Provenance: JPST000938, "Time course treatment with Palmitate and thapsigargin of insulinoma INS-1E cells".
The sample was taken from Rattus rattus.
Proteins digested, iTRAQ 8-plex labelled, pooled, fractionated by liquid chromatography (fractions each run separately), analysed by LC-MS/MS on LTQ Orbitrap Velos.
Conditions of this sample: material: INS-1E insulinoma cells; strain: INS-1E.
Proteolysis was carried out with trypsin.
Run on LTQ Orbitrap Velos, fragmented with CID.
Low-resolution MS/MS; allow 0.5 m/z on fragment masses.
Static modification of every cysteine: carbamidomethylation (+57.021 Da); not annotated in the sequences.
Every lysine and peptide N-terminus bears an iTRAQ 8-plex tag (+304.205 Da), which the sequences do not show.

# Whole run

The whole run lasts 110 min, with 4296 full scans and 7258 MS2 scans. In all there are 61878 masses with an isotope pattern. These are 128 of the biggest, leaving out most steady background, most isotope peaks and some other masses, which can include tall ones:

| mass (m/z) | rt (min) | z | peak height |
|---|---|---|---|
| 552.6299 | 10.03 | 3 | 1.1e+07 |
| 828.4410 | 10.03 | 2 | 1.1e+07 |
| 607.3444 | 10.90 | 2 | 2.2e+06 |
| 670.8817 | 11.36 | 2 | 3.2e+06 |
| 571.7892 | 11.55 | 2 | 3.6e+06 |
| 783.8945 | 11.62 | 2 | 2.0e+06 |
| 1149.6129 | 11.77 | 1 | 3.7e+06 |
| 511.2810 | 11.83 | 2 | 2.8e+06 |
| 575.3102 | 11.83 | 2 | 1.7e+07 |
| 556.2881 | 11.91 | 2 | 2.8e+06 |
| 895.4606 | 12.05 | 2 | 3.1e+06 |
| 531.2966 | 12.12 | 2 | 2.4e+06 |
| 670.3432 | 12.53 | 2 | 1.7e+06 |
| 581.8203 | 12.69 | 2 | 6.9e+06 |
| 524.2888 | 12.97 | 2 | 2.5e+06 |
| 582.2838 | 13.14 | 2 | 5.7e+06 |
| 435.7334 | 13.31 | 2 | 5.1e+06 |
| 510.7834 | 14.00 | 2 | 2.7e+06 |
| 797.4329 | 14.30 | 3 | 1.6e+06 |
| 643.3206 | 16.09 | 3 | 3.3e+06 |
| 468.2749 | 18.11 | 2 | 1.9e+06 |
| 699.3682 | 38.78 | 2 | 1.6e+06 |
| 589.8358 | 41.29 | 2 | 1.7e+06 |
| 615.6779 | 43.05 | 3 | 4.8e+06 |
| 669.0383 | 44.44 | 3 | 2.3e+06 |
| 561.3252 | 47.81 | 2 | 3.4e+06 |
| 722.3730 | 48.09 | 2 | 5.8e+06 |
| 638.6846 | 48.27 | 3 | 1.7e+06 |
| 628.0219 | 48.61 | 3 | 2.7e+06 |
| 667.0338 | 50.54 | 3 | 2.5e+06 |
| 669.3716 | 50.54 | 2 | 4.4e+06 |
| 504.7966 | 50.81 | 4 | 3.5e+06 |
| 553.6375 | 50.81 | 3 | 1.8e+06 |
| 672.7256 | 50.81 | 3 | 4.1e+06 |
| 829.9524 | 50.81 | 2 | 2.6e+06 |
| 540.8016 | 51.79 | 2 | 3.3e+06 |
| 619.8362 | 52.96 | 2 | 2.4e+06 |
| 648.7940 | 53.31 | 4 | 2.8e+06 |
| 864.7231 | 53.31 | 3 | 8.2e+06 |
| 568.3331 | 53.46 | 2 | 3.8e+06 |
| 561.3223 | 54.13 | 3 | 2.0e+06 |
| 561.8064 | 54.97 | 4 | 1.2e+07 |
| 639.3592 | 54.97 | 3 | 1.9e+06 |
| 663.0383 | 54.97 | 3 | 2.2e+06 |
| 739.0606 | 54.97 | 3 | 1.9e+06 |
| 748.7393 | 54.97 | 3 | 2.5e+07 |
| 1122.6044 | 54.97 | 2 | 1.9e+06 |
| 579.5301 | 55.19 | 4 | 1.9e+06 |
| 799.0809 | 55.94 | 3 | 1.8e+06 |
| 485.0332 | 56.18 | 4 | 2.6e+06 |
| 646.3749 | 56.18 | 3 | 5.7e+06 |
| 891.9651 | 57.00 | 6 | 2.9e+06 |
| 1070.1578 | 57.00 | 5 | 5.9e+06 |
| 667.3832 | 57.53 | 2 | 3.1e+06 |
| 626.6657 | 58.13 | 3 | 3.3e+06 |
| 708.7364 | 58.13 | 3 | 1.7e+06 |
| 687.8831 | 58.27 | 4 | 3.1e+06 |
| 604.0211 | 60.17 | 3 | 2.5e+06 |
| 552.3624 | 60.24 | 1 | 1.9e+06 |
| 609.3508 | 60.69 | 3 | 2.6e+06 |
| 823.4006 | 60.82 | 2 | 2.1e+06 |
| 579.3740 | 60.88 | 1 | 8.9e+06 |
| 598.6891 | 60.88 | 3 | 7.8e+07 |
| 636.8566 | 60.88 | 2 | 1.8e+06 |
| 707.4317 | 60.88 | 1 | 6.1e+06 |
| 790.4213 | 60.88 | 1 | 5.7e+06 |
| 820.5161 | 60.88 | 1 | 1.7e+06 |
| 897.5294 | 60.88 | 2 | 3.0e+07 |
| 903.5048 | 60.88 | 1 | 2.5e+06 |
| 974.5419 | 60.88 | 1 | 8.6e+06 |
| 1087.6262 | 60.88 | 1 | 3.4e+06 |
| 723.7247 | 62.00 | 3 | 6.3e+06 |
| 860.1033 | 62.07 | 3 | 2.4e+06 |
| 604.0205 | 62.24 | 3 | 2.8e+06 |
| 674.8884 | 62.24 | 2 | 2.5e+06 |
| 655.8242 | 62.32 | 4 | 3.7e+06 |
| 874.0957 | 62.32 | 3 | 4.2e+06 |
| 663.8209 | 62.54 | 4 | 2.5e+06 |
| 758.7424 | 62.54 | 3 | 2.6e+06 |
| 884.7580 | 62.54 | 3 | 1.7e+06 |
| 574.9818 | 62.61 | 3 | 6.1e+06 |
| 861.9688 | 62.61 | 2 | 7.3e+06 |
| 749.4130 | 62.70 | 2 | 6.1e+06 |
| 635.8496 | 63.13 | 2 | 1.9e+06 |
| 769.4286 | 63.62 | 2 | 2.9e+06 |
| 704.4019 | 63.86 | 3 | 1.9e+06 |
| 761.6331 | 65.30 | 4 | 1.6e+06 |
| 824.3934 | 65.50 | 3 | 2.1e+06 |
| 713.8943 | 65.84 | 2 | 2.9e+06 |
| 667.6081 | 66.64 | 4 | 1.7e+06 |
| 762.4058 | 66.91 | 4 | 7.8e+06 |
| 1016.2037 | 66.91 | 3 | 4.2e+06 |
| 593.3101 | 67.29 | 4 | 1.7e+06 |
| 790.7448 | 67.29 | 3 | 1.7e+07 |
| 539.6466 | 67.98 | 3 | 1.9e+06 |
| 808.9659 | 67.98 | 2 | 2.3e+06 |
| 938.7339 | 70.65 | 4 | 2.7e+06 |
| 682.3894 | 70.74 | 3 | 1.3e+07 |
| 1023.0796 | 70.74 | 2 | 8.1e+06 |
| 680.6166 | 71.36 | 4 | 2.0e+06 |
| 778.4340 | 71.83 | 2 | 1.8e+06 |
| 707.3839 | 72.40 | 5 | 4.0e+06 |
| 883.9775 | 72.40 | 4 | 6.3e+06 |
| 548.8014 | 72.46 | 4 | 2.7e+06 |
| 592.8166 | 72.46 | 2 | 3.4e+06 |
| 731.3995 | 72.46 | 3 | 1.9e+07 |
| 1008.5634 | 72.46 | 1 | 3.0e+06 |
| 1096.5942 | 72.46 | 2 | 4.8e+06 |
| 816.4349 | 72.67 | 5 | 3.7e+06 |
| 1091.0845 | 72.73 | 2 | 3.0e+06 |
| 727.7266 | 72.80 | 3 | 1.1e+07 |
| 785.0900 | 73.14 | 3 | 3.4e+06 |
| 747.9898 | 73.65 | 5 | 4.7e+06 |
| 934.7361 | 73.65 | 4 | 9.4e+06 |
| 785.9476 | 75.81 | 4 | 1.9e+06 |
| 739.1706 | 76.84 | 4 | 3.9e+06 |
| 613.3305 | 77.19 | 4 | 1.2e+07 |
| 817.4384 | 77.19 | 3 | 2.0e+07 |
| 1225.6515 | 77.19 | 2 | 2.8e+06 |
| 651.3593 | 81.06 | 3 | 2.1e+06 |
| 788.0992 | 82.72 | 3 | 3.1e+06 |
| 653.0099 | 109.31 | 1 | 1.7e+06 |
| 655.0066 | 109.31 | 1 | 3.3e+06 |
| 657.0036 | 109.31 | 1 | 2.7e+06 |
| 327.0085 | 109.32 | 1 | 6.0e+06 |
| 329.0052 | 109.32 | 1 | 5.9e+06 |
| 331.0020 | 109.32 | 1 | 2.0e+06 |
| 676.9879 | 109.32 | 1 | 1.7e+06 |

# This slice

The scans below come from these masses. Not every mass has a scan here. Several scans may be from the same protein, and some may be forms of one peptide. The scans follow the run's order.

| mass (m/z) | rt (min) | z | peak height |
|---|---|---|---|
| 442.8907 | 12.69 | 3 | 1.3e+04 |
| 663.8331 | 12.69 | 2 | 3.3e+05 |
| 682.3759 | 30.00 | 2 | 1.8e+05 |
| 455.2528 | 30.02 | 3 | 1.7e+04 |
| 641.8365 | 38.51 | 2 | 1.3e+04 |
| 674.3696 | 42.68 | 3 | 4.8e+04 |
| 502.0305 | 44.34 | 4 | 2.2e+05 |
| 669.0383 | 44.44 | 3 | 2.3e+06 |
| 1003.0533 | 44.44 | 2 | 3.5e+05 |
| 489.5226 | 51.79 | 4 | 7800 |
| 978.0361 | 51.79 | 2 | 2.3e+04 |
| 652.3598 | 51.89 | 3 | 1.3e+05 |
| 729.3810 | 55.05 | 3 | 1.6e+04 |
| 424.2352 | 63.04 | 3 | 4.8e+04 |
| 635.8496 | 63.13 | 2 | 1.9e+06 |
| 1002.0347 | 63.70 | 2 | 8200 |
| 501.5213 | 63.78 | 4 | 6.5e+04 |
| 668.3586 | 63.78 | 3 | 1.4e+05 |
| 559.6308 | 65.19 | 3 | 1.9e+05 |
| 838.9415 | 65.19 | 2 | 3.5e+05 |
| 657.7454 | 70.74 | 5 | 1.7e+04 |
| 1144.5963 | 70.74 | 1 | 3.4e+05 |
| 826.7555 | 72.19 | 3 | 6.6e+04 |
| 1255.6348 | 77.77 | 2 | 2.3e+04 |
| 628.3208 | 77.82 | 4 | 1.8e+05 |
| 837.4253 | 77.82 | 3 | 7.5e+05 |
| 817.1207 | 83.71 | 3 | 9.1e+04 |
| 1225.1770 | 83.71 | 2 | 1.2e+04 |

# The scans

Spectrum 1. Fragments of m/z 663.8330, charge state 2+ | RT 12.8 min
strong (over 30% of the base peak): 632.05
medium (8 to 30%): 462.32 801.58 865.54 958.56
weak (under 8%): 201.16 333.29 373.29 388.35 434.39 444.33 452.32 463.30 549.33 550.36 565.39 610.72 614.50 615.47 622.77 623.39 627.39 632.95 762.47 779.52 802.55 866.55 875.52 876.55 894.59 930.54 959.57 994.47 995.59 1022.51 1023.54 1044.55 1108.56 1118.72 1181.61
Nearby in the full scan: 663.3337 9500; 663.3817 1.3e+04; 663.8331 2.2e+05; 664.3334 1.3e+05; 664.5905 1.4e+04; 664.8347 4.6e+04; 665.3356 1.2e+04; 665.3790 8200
Fragment matches: y4 at 462.32, b5 at 865.54, y8 at 875.52, y3 at 333.29, a7 at 1023.54, y4 iso1 at 463.30, b5 iso1 at 866.55, y7 at 762.47, b1 at 452.32, y4-H2O at 444.33, b6 at 994.47, y8 iso1 at 876.55, b2 at 565.39, b6 iso1 at 995.59
Best match: M[Oxidation]LNADEGTR
Posterior probability: 98%
Source protein: Antigen-presenting glycoprotein CD1d (Cd1d, Q63493, Rattus norvegicus)

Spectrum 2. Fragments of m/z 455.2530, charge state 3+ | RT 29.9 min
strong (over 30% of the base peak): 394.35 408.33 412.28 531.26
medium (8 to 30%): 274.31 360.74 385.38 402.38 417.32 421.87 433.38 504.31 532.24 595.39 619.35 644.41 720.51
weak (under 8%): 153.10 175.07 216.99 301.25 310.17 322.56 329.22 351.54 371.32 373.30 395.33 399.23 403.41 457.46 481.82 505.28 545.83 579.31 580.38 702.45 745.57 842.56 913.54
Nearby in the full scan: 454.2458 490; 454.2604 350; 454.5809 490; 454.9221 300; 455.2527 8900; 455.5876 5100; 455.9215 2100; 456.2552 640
Fragment matches: y4 at 531.26, b5-H2O++ at 408.33, b4++ at 360.74, y3 at 402.38, b1 at 433.38, y5 at 644.41, b4 at 720.51, y4 iso1 at 532.24, b5++ at 417.32, b2 at 504.31, y7-H2O++ at 421.87, b8++ at 595.39, y2 at 274.31, y3-NH3 at 385.38, b3 at 619.35, b6++ at 481.82, y6++ at 373.30, y8-H2O at 913.54, b4-H2O at 702.45, y1 at 175.07, y8-H2O++ at 457.46, y3 iso1 at 403.41, y7-H2O at 842.56, b7++ at 545.83, y6 at 745.57, b2 iso1 at 505.28
Best match: QADTLEQVR
Posterior probability: 99%
Source protein: Rab GTPase-binding effector protein 2 (Rabep2, Q62835, Rattus norvegicus)

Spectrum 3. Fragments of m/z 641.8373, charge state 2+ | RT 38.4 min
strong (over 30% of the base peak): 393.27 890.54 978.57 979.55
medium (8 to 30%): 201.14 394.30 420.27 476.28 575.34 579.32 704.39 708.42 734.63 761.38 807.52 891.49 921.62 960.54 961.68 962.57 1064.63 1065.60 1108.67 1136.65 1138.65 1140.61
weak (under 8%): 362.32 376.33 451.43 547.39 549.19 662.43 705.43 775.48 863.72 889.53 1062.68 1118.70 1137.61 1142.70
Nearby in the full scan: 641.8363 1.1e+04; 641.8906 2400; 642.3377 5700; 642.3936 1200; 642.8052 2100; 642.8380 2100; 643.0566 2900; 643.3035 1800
Fragment matches: y3 at 393.27, b6 at 890.54, y5 at 579.32, b6 iso1 at 891.49, b4 at 704.39, b7 at 961.68, b3 at 575.34, b2 at 476.28, y3 iso1 at 394.30, y6 at 708.42, y8 at 921.62, b7 iso1 at 962.57, y7 at 807.52, b8 at 1108.67, b4 iso1 at 705.43, b1 at 362.32, y3-NH3 at 376.33, a3 at 547.39, b5 at 775.48
Best match: GNVEADAFR
Posterior probability: 99%
Source protein: F-box protein 22 (Fbxo22, Q32Q88, Rattus norvegicus)

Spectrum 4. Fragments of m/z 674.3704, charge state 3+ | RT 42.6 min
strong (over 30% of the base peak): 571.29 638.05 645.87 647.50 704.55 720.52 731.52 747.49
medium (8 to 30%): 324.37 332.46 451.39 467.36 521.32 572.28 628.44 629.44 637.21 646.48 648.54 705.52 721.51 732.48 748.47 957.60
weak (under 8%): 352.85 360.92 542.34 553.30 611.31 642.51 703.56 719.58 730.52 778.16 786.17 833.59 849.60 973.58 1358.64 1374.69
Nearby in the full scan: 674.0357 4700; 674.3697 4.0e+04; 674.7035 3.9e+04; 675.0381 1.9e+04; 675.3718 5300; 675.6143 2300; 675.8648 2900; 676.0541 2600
Fragment matches: b4 at 731.52, y4 at 704.55, y3 at 647.50, y9++ at 645.87, y1 at 451.39, y9-H2O++ or y9-NH3++ at 637.21, b4 iso1 at 732.48, y3++ at 324.37, y3 iso1 at 648.54, b2 at 521.32, y4 iso1 at 705.52, y4++ at 352.85, b6 at 973.58, a4 at 703.56, b10 at 1374.69, b12++ at 786.17, y5 at 833.59
Best match: SEPIP[Oxidation]ETNEGPVK
Posterior probability: 40%
Close rivals: SEP[Oxidation]IPETNEGPVK 30%
Source protein: Protein disulfide-isomerase A3 (Pdia3, P11598, Rattus norvegicus), if the peptide is right

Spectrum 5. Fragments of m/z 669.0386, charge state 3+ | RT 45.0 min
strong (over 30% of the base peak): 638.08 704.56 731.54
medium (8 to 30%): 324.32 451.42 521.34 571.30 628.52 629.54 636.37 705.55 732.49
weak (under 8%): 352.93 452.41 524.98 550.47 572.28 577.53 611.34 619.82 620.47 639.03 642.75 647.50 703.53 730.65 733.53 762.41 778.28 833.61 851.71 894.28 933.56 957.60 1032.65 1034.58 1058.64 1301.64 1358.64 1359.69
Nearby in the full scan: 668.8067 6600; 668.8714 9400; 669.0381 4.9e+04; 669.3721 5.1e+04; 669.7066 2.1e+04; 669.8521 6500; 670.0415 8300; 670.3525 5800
Fragment matches: b4 at 731.54, y9++ at 638.08, y4 at 704.56, y1 at 451.42, b4 iso1 at 732.49, b2 at 521.34, y4 iso1 at 705.55, y3++ at 324.32, y4++ at 352.93, b6 at 957.60, b10 at 1358.64, y5 at 833.61, b7 at 1058.64, y3 at 647.50, y1 iso1 at 452.41, b9 at 1301.64, y2 at 550.47, b10 iso1 at 1359.69, a4 at 703.53, y7++ at 524.98
Best match: SEPIPETNEGPVK
Posterior probability: 99%
Source protein: Protein disulfide-isomerase A3 (Pdia3, P11598, Rattus norvegicus)

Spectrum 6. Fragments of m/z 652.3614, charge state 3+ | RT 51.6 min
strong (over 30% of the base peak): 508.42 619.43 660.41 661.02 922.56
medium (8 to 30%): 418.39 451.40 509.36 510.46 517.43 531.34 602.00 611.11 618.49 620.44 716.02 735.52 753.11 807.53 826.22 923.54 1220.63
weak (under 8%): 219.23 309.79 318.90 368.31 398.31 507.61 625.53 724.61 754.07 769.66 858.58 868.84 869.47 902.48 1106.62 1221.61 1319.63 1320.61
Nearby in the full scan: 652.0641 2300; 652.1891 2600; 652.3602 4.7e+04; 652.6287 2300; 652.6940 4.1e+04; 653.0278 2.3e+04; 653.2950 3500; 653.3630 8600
Fragment matches: b9++ or b3 at 660.41, y2 at 508.42, y3-NH3 at 619.43, b5 at 922.56, y3-H2O at 618.49, b1 at 418.39, b2 at 531.34, y2 iso1 at 509.36, y3-NH3 iso1 at 620.44, y1 at 451.40, b11++ at 753.11, b8-H2O++ at 602.00, y7++ at 517.43, b8 at 1220.63, b5 iso1 at 923.54, y4 at 735.52, b4 at 807.53, b8++ at 611.11, b10++ at 724.61, y11++ at 769.66, y3++ at 318.90, b9 at 1319.63, b7 at 1106.62, b8 iso1 at 1221.61, y4++ at 368.31, b9 iso1 at 1320.61
Best match: ILEM[Oxidation]DPSNVQGK
Posterior probability: 99%
Source protein: Protein O-mannosyl-transferase TMTC3 (Tmtc3, A6IG92, Rattus norvegicus)

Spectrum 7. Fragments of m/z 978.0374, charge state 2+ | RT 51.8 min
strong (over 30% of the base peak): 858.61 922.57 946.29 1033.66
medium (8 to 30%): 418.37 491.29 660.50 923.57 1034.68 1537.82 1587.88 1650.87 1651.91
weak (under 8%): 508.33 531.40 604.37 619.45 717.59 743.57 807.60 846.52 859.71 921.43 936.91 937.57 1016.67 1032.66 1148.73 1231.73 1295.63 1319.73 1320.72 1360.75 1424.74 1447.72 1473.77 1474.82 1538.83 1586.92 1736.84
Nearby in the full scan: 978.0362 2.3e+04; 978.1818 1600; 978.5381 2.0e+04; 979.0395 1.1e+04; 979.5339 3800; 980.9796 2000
The same neutral mass as scan 6, in a different charge state and at about the same time. The peaks in common include that scan's b1, b2, b4, b5, b9 and y2.
Fragment matches: y7 at 1033.66, b5 at 922.57, y7 iso1 at 1034.68, b1 at 418.37, b5 iso1 at 923.57, y2-NH3 at 491.29, y11 at 1537.82, b3 at 660.50, b2 at 531.40, y2 at 508.33, b9 at 1319.73, y11 iso1 at 1538.83, y4-H2O at 717.59, b10 at 1447.72, b4 at 807.60, y8 at 1148.73, y7-NH3 at 1016.67, y9 at 1295.63, b9 iso1 at 1320.72, y3-NH3 at 619.45, y10 at 1424.74
Best match: ILEM[Oxidation]DPSNVQGK
Posterior probability: 99%
Source protein: Protein O-mannosyl-transferase TMTC3 (Tmtc3, A6IG92, Rattus norvegicus)

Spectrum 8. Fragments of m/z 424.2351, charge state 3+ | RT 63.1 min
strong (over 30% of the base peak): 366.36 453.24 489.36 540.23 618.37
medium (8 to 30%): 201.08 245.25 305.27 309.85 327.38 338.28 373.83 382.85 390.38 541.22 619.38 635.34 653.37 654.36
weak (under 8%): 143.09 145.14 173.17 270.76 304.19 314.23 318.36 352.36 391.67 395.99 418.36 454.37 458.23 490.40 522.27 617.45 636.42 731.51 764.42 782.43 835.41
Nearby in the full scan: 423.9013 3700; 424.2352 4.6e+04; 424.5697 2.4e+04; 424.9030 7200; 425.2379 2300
Fragment matches: y4 at 540.23, b3 at 618.37, b4++ at 366.36, b2 at 489.36, y3 at 453.24, y5 at 653.37, y5++ at 327.38, y4 iso1 at 541.22, y2 at 338.28, b3 iso1 at 619.38, b3++ at 309.85, y5-H2O at 635.34, y6-H2O++ at 382.85, y5 iso1 at 654.36, b2++ at 245.25, a1 at 390.38, y6++ at 391.67, y4++ at 270.76, b4 at 731.51, y5-H2O++ at 318.36, y6-H2O at 764.42, b2 iso1 at 490.40, y6 at 782.43, y3 iso1 at 454.37, b1 at 418.36, y4-H2O at 522.27, y5-H2O iso1 at 636.42, y7-H2O at 835.41
Best match: LAELSDYR
Posterior probability: 99%
Source protein: RNA-binding protein 14 (Rbm14, M0R9Q1, Rattus norvegicus)

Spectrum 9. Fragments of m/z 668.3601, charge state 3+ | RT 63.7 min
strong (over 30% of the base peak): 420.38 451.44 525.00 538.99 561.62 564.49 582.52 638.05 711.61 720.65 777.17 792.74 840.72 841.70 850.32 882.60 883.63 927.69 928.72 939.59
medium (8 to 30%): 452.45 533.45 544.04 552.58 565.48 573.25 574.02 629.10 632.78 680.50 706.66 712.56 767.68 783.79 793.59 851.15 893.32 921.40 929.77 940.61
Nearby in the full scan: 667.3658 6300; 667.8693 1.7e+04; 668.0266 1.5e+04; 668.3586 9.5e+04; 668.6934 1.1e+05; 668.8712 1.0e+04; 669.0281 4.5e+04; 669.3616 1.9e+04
Fragment matches: b1 at 420.38, y3 at 711.61, y1 at 451.44, b5 at 882.60, y2 at 564.49, b10++ at 720.65, y5 at 927.69, y11++ at 792.74, y4 at 840.72, b7++ at 538.99, b8++ at 582.52, b6 at 939.59, y7++ at 561.62, y5 iso1 at 928.72, y4 iso1 at 841.70, b5 iso1 at 883.63, b11++ at 777.17, y3 iso1 at 712.56, b2 at 533.45, b6 iso1 at 940.61, b3 at 680.50, y7-H2O++ at 552.58, y2 iso1 at 565.48, b4 at 767.68, y1 iso1 at 452.45
Best match: DLFSDGHSEFLK
Posterior probability: 99%
Source protein: Protein disulfide-isomerase A3 (Pdia3, P11598, Rattus norvegicus)

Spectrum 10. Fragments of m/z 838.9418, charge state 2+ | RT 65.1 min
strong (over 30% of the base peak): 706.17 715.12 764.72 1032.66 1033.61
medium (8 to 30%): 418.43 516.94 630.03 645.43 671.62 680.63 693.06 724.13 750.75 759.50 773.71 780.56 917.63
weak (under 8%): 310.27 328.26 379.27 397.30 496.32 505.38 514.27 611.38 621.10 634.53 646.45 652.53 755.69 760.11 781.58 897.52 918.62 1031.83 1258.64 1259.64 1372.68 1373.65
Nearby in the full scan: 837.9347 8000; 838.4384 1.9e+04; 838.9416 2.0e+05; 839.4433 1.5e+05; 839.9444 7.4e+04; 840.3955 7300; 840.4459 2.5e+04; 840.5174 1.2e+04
Fragment matches: b6 at 1032.66, b11-H2O++ at 764.72, b10-H2O++ at 715.12, b6 iso1 at 1033.61, b9-H2O++ at 671.62, b8++ at 630.03, b9++ at 680.63, b5 at 917.63, y6 at 645.43, b6++ at 516.94, b4 at 780.56, b10++ at 724.13, b11++ at 773.71, b1 at 418.43, y11 at 1259.64, b5 iso1 at 918.62, y6 iso1 at 646.45, b4 iso1 at 781.58, y8 at 897.52, b8 at 1258.64, b3 at 652.53, b3-H2O at 634.53, b2 at 505.38
Best match: LSFQHDPETSVL
Posterior probability: 99%
Source protein: Glucosidase II alpha subunit (Ganab, D3ZAN3, Rattus norvegicus)

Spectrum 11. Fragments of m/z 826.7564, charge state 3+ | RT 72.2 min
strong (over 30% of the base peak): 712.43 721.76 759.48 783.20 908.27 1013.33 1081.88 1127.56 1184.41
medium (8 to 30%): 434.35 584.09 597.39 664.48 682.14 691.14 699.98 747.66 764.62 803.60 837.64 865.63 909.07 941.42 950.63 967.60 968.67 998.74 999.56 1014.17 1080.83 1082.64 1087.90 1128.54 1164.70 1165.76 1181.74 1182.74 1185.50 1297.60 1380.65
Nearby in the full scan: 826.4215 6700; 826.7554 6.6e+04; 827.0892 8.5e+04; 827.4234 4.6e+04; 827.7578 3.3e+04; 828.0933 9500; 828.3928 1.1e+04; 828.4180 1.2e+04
Fragment matches: b15++ at 1013.33, b16+++ at 721.76, b16++ at 1081.88, b13++ at 908.27, b18+++ at 783.20, b17+++ at 759.48, b7 at 1127.56, b3 at 712.43, y8 at 967.60, y10 at 1181.74, b1 at 434.35, b10++ at 699.98, y8-NH3 at 950.63, y10 iso1 at 1182.74, y8 iso1 at 968.67, b9 at 1297.60, b10-H2O++ at 691.14, y9 at 1080.83, b7 iso1 at 1128.54, y6 at 664.48, b18-H2O++ or y10-NH3 at 1164.70, b5 or y17++ at 941.42, b2 at 597.39, b11-H2O++ at 747.66, y7-NH3 at 803.60
Best match: EYDDNGEGITIFRPLHLAN
Posterior probability: 99%
Source protein: Protein disulfide-isomerase A3 (Pdia3, P11598, Rattus norvegicus)

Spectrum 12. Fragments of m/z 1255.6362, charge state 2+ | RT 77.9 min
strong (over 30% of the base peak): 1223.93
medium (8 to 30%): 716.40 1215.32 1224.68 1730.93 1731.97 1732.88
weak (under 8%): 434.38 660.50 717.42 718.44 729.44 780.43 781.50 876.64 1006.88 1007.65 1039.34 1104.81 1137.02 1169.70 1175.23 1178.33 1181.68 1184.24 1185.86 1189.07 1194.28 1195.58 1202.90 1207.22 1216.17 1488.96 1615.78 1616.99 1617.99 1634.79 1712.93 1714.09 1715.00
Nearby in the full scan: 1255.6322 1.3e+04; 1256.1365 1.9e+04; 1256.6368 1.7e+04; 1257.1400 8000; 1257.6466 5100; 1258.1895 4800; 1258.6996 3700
Fragment matches: b12 at 1730.93, b12 iso1 at 1731.97, y6 at 780.43, b7 at 1104.81, b5 at 876.64, y6 iso1 at 781.50
Best match: EILSEVERNLQDAM[Oxidation]QVCR
Posterior probability: 90%
Source protein: T-complex protein 1 subunit gamma (Cct3, Q6P502, Rattus norvegicus)

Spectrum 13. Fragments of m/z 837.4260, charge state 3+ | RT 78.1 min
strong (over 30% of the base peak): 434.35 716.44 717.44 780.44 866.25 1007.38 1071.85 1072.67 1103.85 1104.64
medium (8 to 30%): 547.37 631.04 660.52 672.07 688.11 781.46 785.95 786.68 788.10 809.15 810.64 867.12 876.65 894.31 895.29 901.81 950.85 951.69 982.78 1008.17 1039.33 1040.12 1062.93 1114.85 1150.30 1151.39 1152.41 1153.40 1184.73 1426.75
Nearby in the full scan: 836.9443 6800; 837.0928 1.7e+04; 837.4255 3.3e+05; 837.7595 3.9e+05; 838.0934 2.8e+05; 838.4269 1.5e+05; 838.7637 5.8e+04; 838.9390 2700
The same neutral mass as scan 12, in a different charge state and at about the same time. Shared peaks include that scan's b5, b7 and y6.
Fragment matches: b12++ at 866.25, y6 at 780.44, b1 or y3 at 434.35, b7 at 1104.64, y17++ or b15++ at 1039.33, b2 at 547.37, b3 at 660.52, b5 at 876.65, y6 iso1 at 781.46, b13++ at 901.81, y16++ at 982.78, b9++ at 688.11, b8++ at 631.04
Best match: EILSEVERNLQDAM[Oxidation]QVCR
Posterior probability: 99%
Source protein: T-complex protein 1 subunit gamma (Cct3, Q6P502, Rattus norvegicus)

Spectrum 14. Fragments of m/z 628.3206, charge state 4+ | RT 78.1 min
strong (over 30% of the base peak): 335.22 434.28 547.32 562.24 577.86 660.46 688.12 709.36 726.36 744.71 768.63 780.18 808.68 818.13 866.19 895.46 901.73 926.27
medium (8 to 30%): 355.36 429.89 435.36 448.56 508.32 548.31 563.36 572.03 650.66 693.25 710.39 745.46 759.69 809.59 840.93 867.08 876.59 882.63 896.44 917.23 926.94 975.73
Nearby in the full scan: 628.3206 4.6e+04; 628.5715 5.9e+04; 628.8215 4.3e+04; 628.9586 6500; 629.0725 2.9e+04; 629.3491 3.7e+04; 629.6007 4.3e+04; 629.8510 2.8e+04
Same neutral mass as scan 13, at another charge and at about the same time. Shared peaks include that scan's b2, b3, b5, b9++, b12++ and b13++.
Fragment matches: b10++ at 744.71, y5 at 709.36, y4 at 562.24, b11++ at 808.68, b12++ at 866.19, b2 at 547.32, y3 or b1 at 434.28, b13++ at 901.73, b9++ at 688.12, y13++ at 818.13, b3 at 660.46, y12++ at 768.63, y15++ at 926.27, y7 at 895.46, y2 at 335.22, b5 at 876.59, y5 iso1 at 710.39, y4 iso1 at 563.36, y7 iso1 at 896.44, y5++ at 355.36, y14++ at 882.63, b2 iso1 at 548.31, y17+++ at 693.25
Best match: EILSEVERNLQDAM[Oxidation]QVCR
Posterior probability: 99%
Source protein: T-complex protein 1 subunit gamma (Cct3, Q6P502, Rattus norvegicus)

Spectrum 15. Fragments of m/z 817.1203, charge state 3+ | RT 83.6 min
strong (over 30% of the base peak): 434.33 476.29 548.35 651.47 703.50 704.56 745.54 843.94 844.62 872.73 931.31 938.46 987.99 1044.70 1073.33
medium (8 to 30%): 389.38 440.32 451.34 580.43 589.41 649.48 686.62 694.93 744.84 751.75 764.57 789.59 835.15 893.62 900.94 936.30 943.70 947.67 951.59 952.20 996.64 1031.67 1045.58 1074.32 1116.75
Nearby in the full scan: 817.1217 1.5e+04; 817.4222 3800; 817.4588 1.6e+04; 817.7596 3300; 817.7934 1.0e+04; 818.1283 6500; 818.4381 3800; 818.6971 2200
Fragment matches: b16++ at 987.99, y13++ at 703.50, b15++ at 931.31, b13-H2O++ at 843.94, y4 at 476.29, b1 at 434.33, b14-H2O++ at 872.73, b5 at 844.62, y7 at 745.54, b7 at 1044.70, b10-H2O++ at 686.62, b7 iso1 at 1045.58, y5 at 589.41, b6 at 943.70, y9 at 947.67, y3 at 389.38
Best match: EPPTDVTPTFLTTGVLSTLR
Posterior probability: 90%
Source protein: GMP synthase [glutamine-hydrolyzing] (Gmps, Q4V7C6, Rattus norvegicus)

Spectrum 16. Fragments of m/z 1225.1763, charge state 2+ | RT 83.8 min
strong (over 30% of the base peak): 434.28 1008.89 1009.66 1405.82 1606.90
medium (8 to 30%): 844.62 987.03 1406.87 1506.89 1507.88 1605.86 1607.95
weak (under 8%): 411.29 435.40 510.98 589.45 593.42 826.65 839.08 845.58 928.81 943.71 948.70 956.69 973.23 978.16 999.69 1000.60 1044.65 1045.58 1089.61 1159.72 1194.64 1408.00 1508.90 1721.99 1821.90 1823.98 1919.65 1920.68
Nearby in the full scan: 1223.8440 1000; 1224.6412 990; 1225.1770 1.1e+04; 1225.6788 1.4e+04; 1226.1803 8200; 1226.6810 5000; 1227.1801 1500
Same neutral mass as scan 15, at another charge and at about the same time. Shared peaks include scan 15's b1, b5, b6, b7 and y5.
Fragment matches: y19++ at 1008.89, y13 at 1405.82, b1 at 434.28, y13 iso1 at 1406.87, y15 at 1605.86, y14 at 1506.89, b5 at 844.62, b5 iso1 at 845.58, b6 at 943.71, b1 iso1 at 435.40, b5-H2O at 826.65, y5 at 589.45, b7 at 1044.65, y19-H2O++ at 999.69, y17 at 1821.90, b7 iso1 at 1045.58
Best match: EPPTDVTPTFLTTGVLSTLR
Posterior probability: 90%
Source protein: GMP synthase [glutamine-hydrolyzing] (Gmps, Q4V7C6, Rattus norvegicus)

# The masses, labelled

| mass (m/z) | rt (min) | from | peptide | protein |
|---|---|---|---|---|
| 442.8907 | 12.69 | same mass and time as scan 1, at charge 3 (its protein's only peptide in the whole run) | M[Oxidation]LNADEGTR | Cd1d (rests on one peptide) |
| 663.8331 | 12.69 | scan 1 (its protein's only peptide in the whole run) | M[Oxidation]LNADEGTR | Cd1d (rests on one peptide) |
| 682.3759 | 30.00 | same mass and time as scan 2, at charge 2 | QADTLEQVR | Rabep2 |
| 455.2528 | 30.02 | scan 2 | QADTLEQVR | Rabep2 |
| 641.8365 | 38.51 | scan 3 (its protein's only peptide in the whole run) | GNVEADAFR | Fbxo22 (rests on one peptide) |
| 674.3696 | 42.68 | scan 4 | SEPIP[Oxidation]ETNEGPVK (only a guess) | Pdia3, if the peptide is right |
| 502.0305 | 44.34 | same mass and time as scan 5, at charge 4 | SEPIPETNEGPVK | Pdia3 |
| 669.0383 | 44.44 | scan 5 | SEPIPETNEGPVK | Pdia3 |
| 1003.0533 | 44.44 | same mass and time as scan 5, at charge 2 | SEPIPETNEGPVK | Pdia3 |
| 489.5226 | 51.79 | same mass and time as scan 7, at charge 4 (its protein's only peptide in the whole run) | ILEM[Oxidation]DPSNVQGK | Tmtc3 (rests on one peptide) |
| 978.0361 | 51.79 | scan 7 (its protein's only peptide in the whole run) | ILEM[Oxidation]DPSNVQGK | Tmtc3 (rests on one peptide) |
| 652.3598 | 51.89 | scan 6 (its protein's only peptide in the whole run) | ILEM[Oxidation]DPSNVQGK | Tmtc3 (rests on one peptide) |
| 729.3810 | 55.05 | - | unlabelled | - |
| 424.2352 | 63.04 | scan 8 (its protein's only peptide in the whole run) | LAELSDYR | Rbm14 (rests on one peptide) |
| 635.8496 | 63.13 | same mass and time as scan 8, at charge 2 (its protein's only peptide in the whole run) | LAELSDYR | Rbm14 (rests on one peptide) |
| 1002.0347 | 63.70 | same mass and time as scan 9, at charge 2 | DLFSDGHSEFLK | Pdia3 |
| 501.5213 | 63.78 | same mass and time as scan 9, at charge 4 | DLFSDGHSEFLK | Pdia3 |
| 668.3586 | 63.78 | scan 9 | DLFSDGHSEFLK | Pdia3 |
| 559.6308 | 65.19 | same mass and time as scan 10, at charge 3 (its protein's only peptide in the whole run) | LSFQHDPETSVL | Ganab (rests on one peptide) |
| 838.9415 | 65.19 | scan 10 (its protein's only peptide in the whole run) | LSFQHDPETSVL | Ganab (rests on one peptide) |
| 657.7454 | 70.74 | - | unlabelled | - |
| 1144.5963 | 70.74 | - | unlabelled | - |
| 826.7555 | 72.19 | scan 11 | EYDDNGEGITIFRPLHLAN | Pdia3 |
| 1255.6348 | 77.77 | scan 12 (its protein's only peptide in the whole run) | EILSEVERNLQDAM[Oxidation]QVCR | Cct3 (rests on one peptide) |
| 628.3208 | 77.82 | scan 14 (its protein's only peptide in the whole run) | EILSEVERNLQDAM[Oxidation]QVCR | Cct3 (rests on one peptide) |
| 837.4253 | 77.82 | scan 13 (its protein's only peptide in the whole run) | EILSEVERNLQDAM[Oxidation]QVCR | Cct3 (rests on one peptide) |
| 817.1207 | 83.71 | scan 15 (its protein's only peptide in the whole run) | EPPTDVTPTFLTTGVLSTLR | Gmps (rests on one peptide) |
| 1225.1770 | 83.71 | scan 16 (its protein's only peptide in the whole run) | EPPTDVTPTFLTTGVLSTLR | Gmps (rests on one peptide) |

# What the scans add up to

- Scans 5, 9 and 11: 3 peptides of Protein disulfide-isomerase A3 (Pdia3, P11598, Rattus norvegicus). These scans cover residues 162-173, 195-213 and 367-379 of its 505 residues. Scan 4 may belong here too.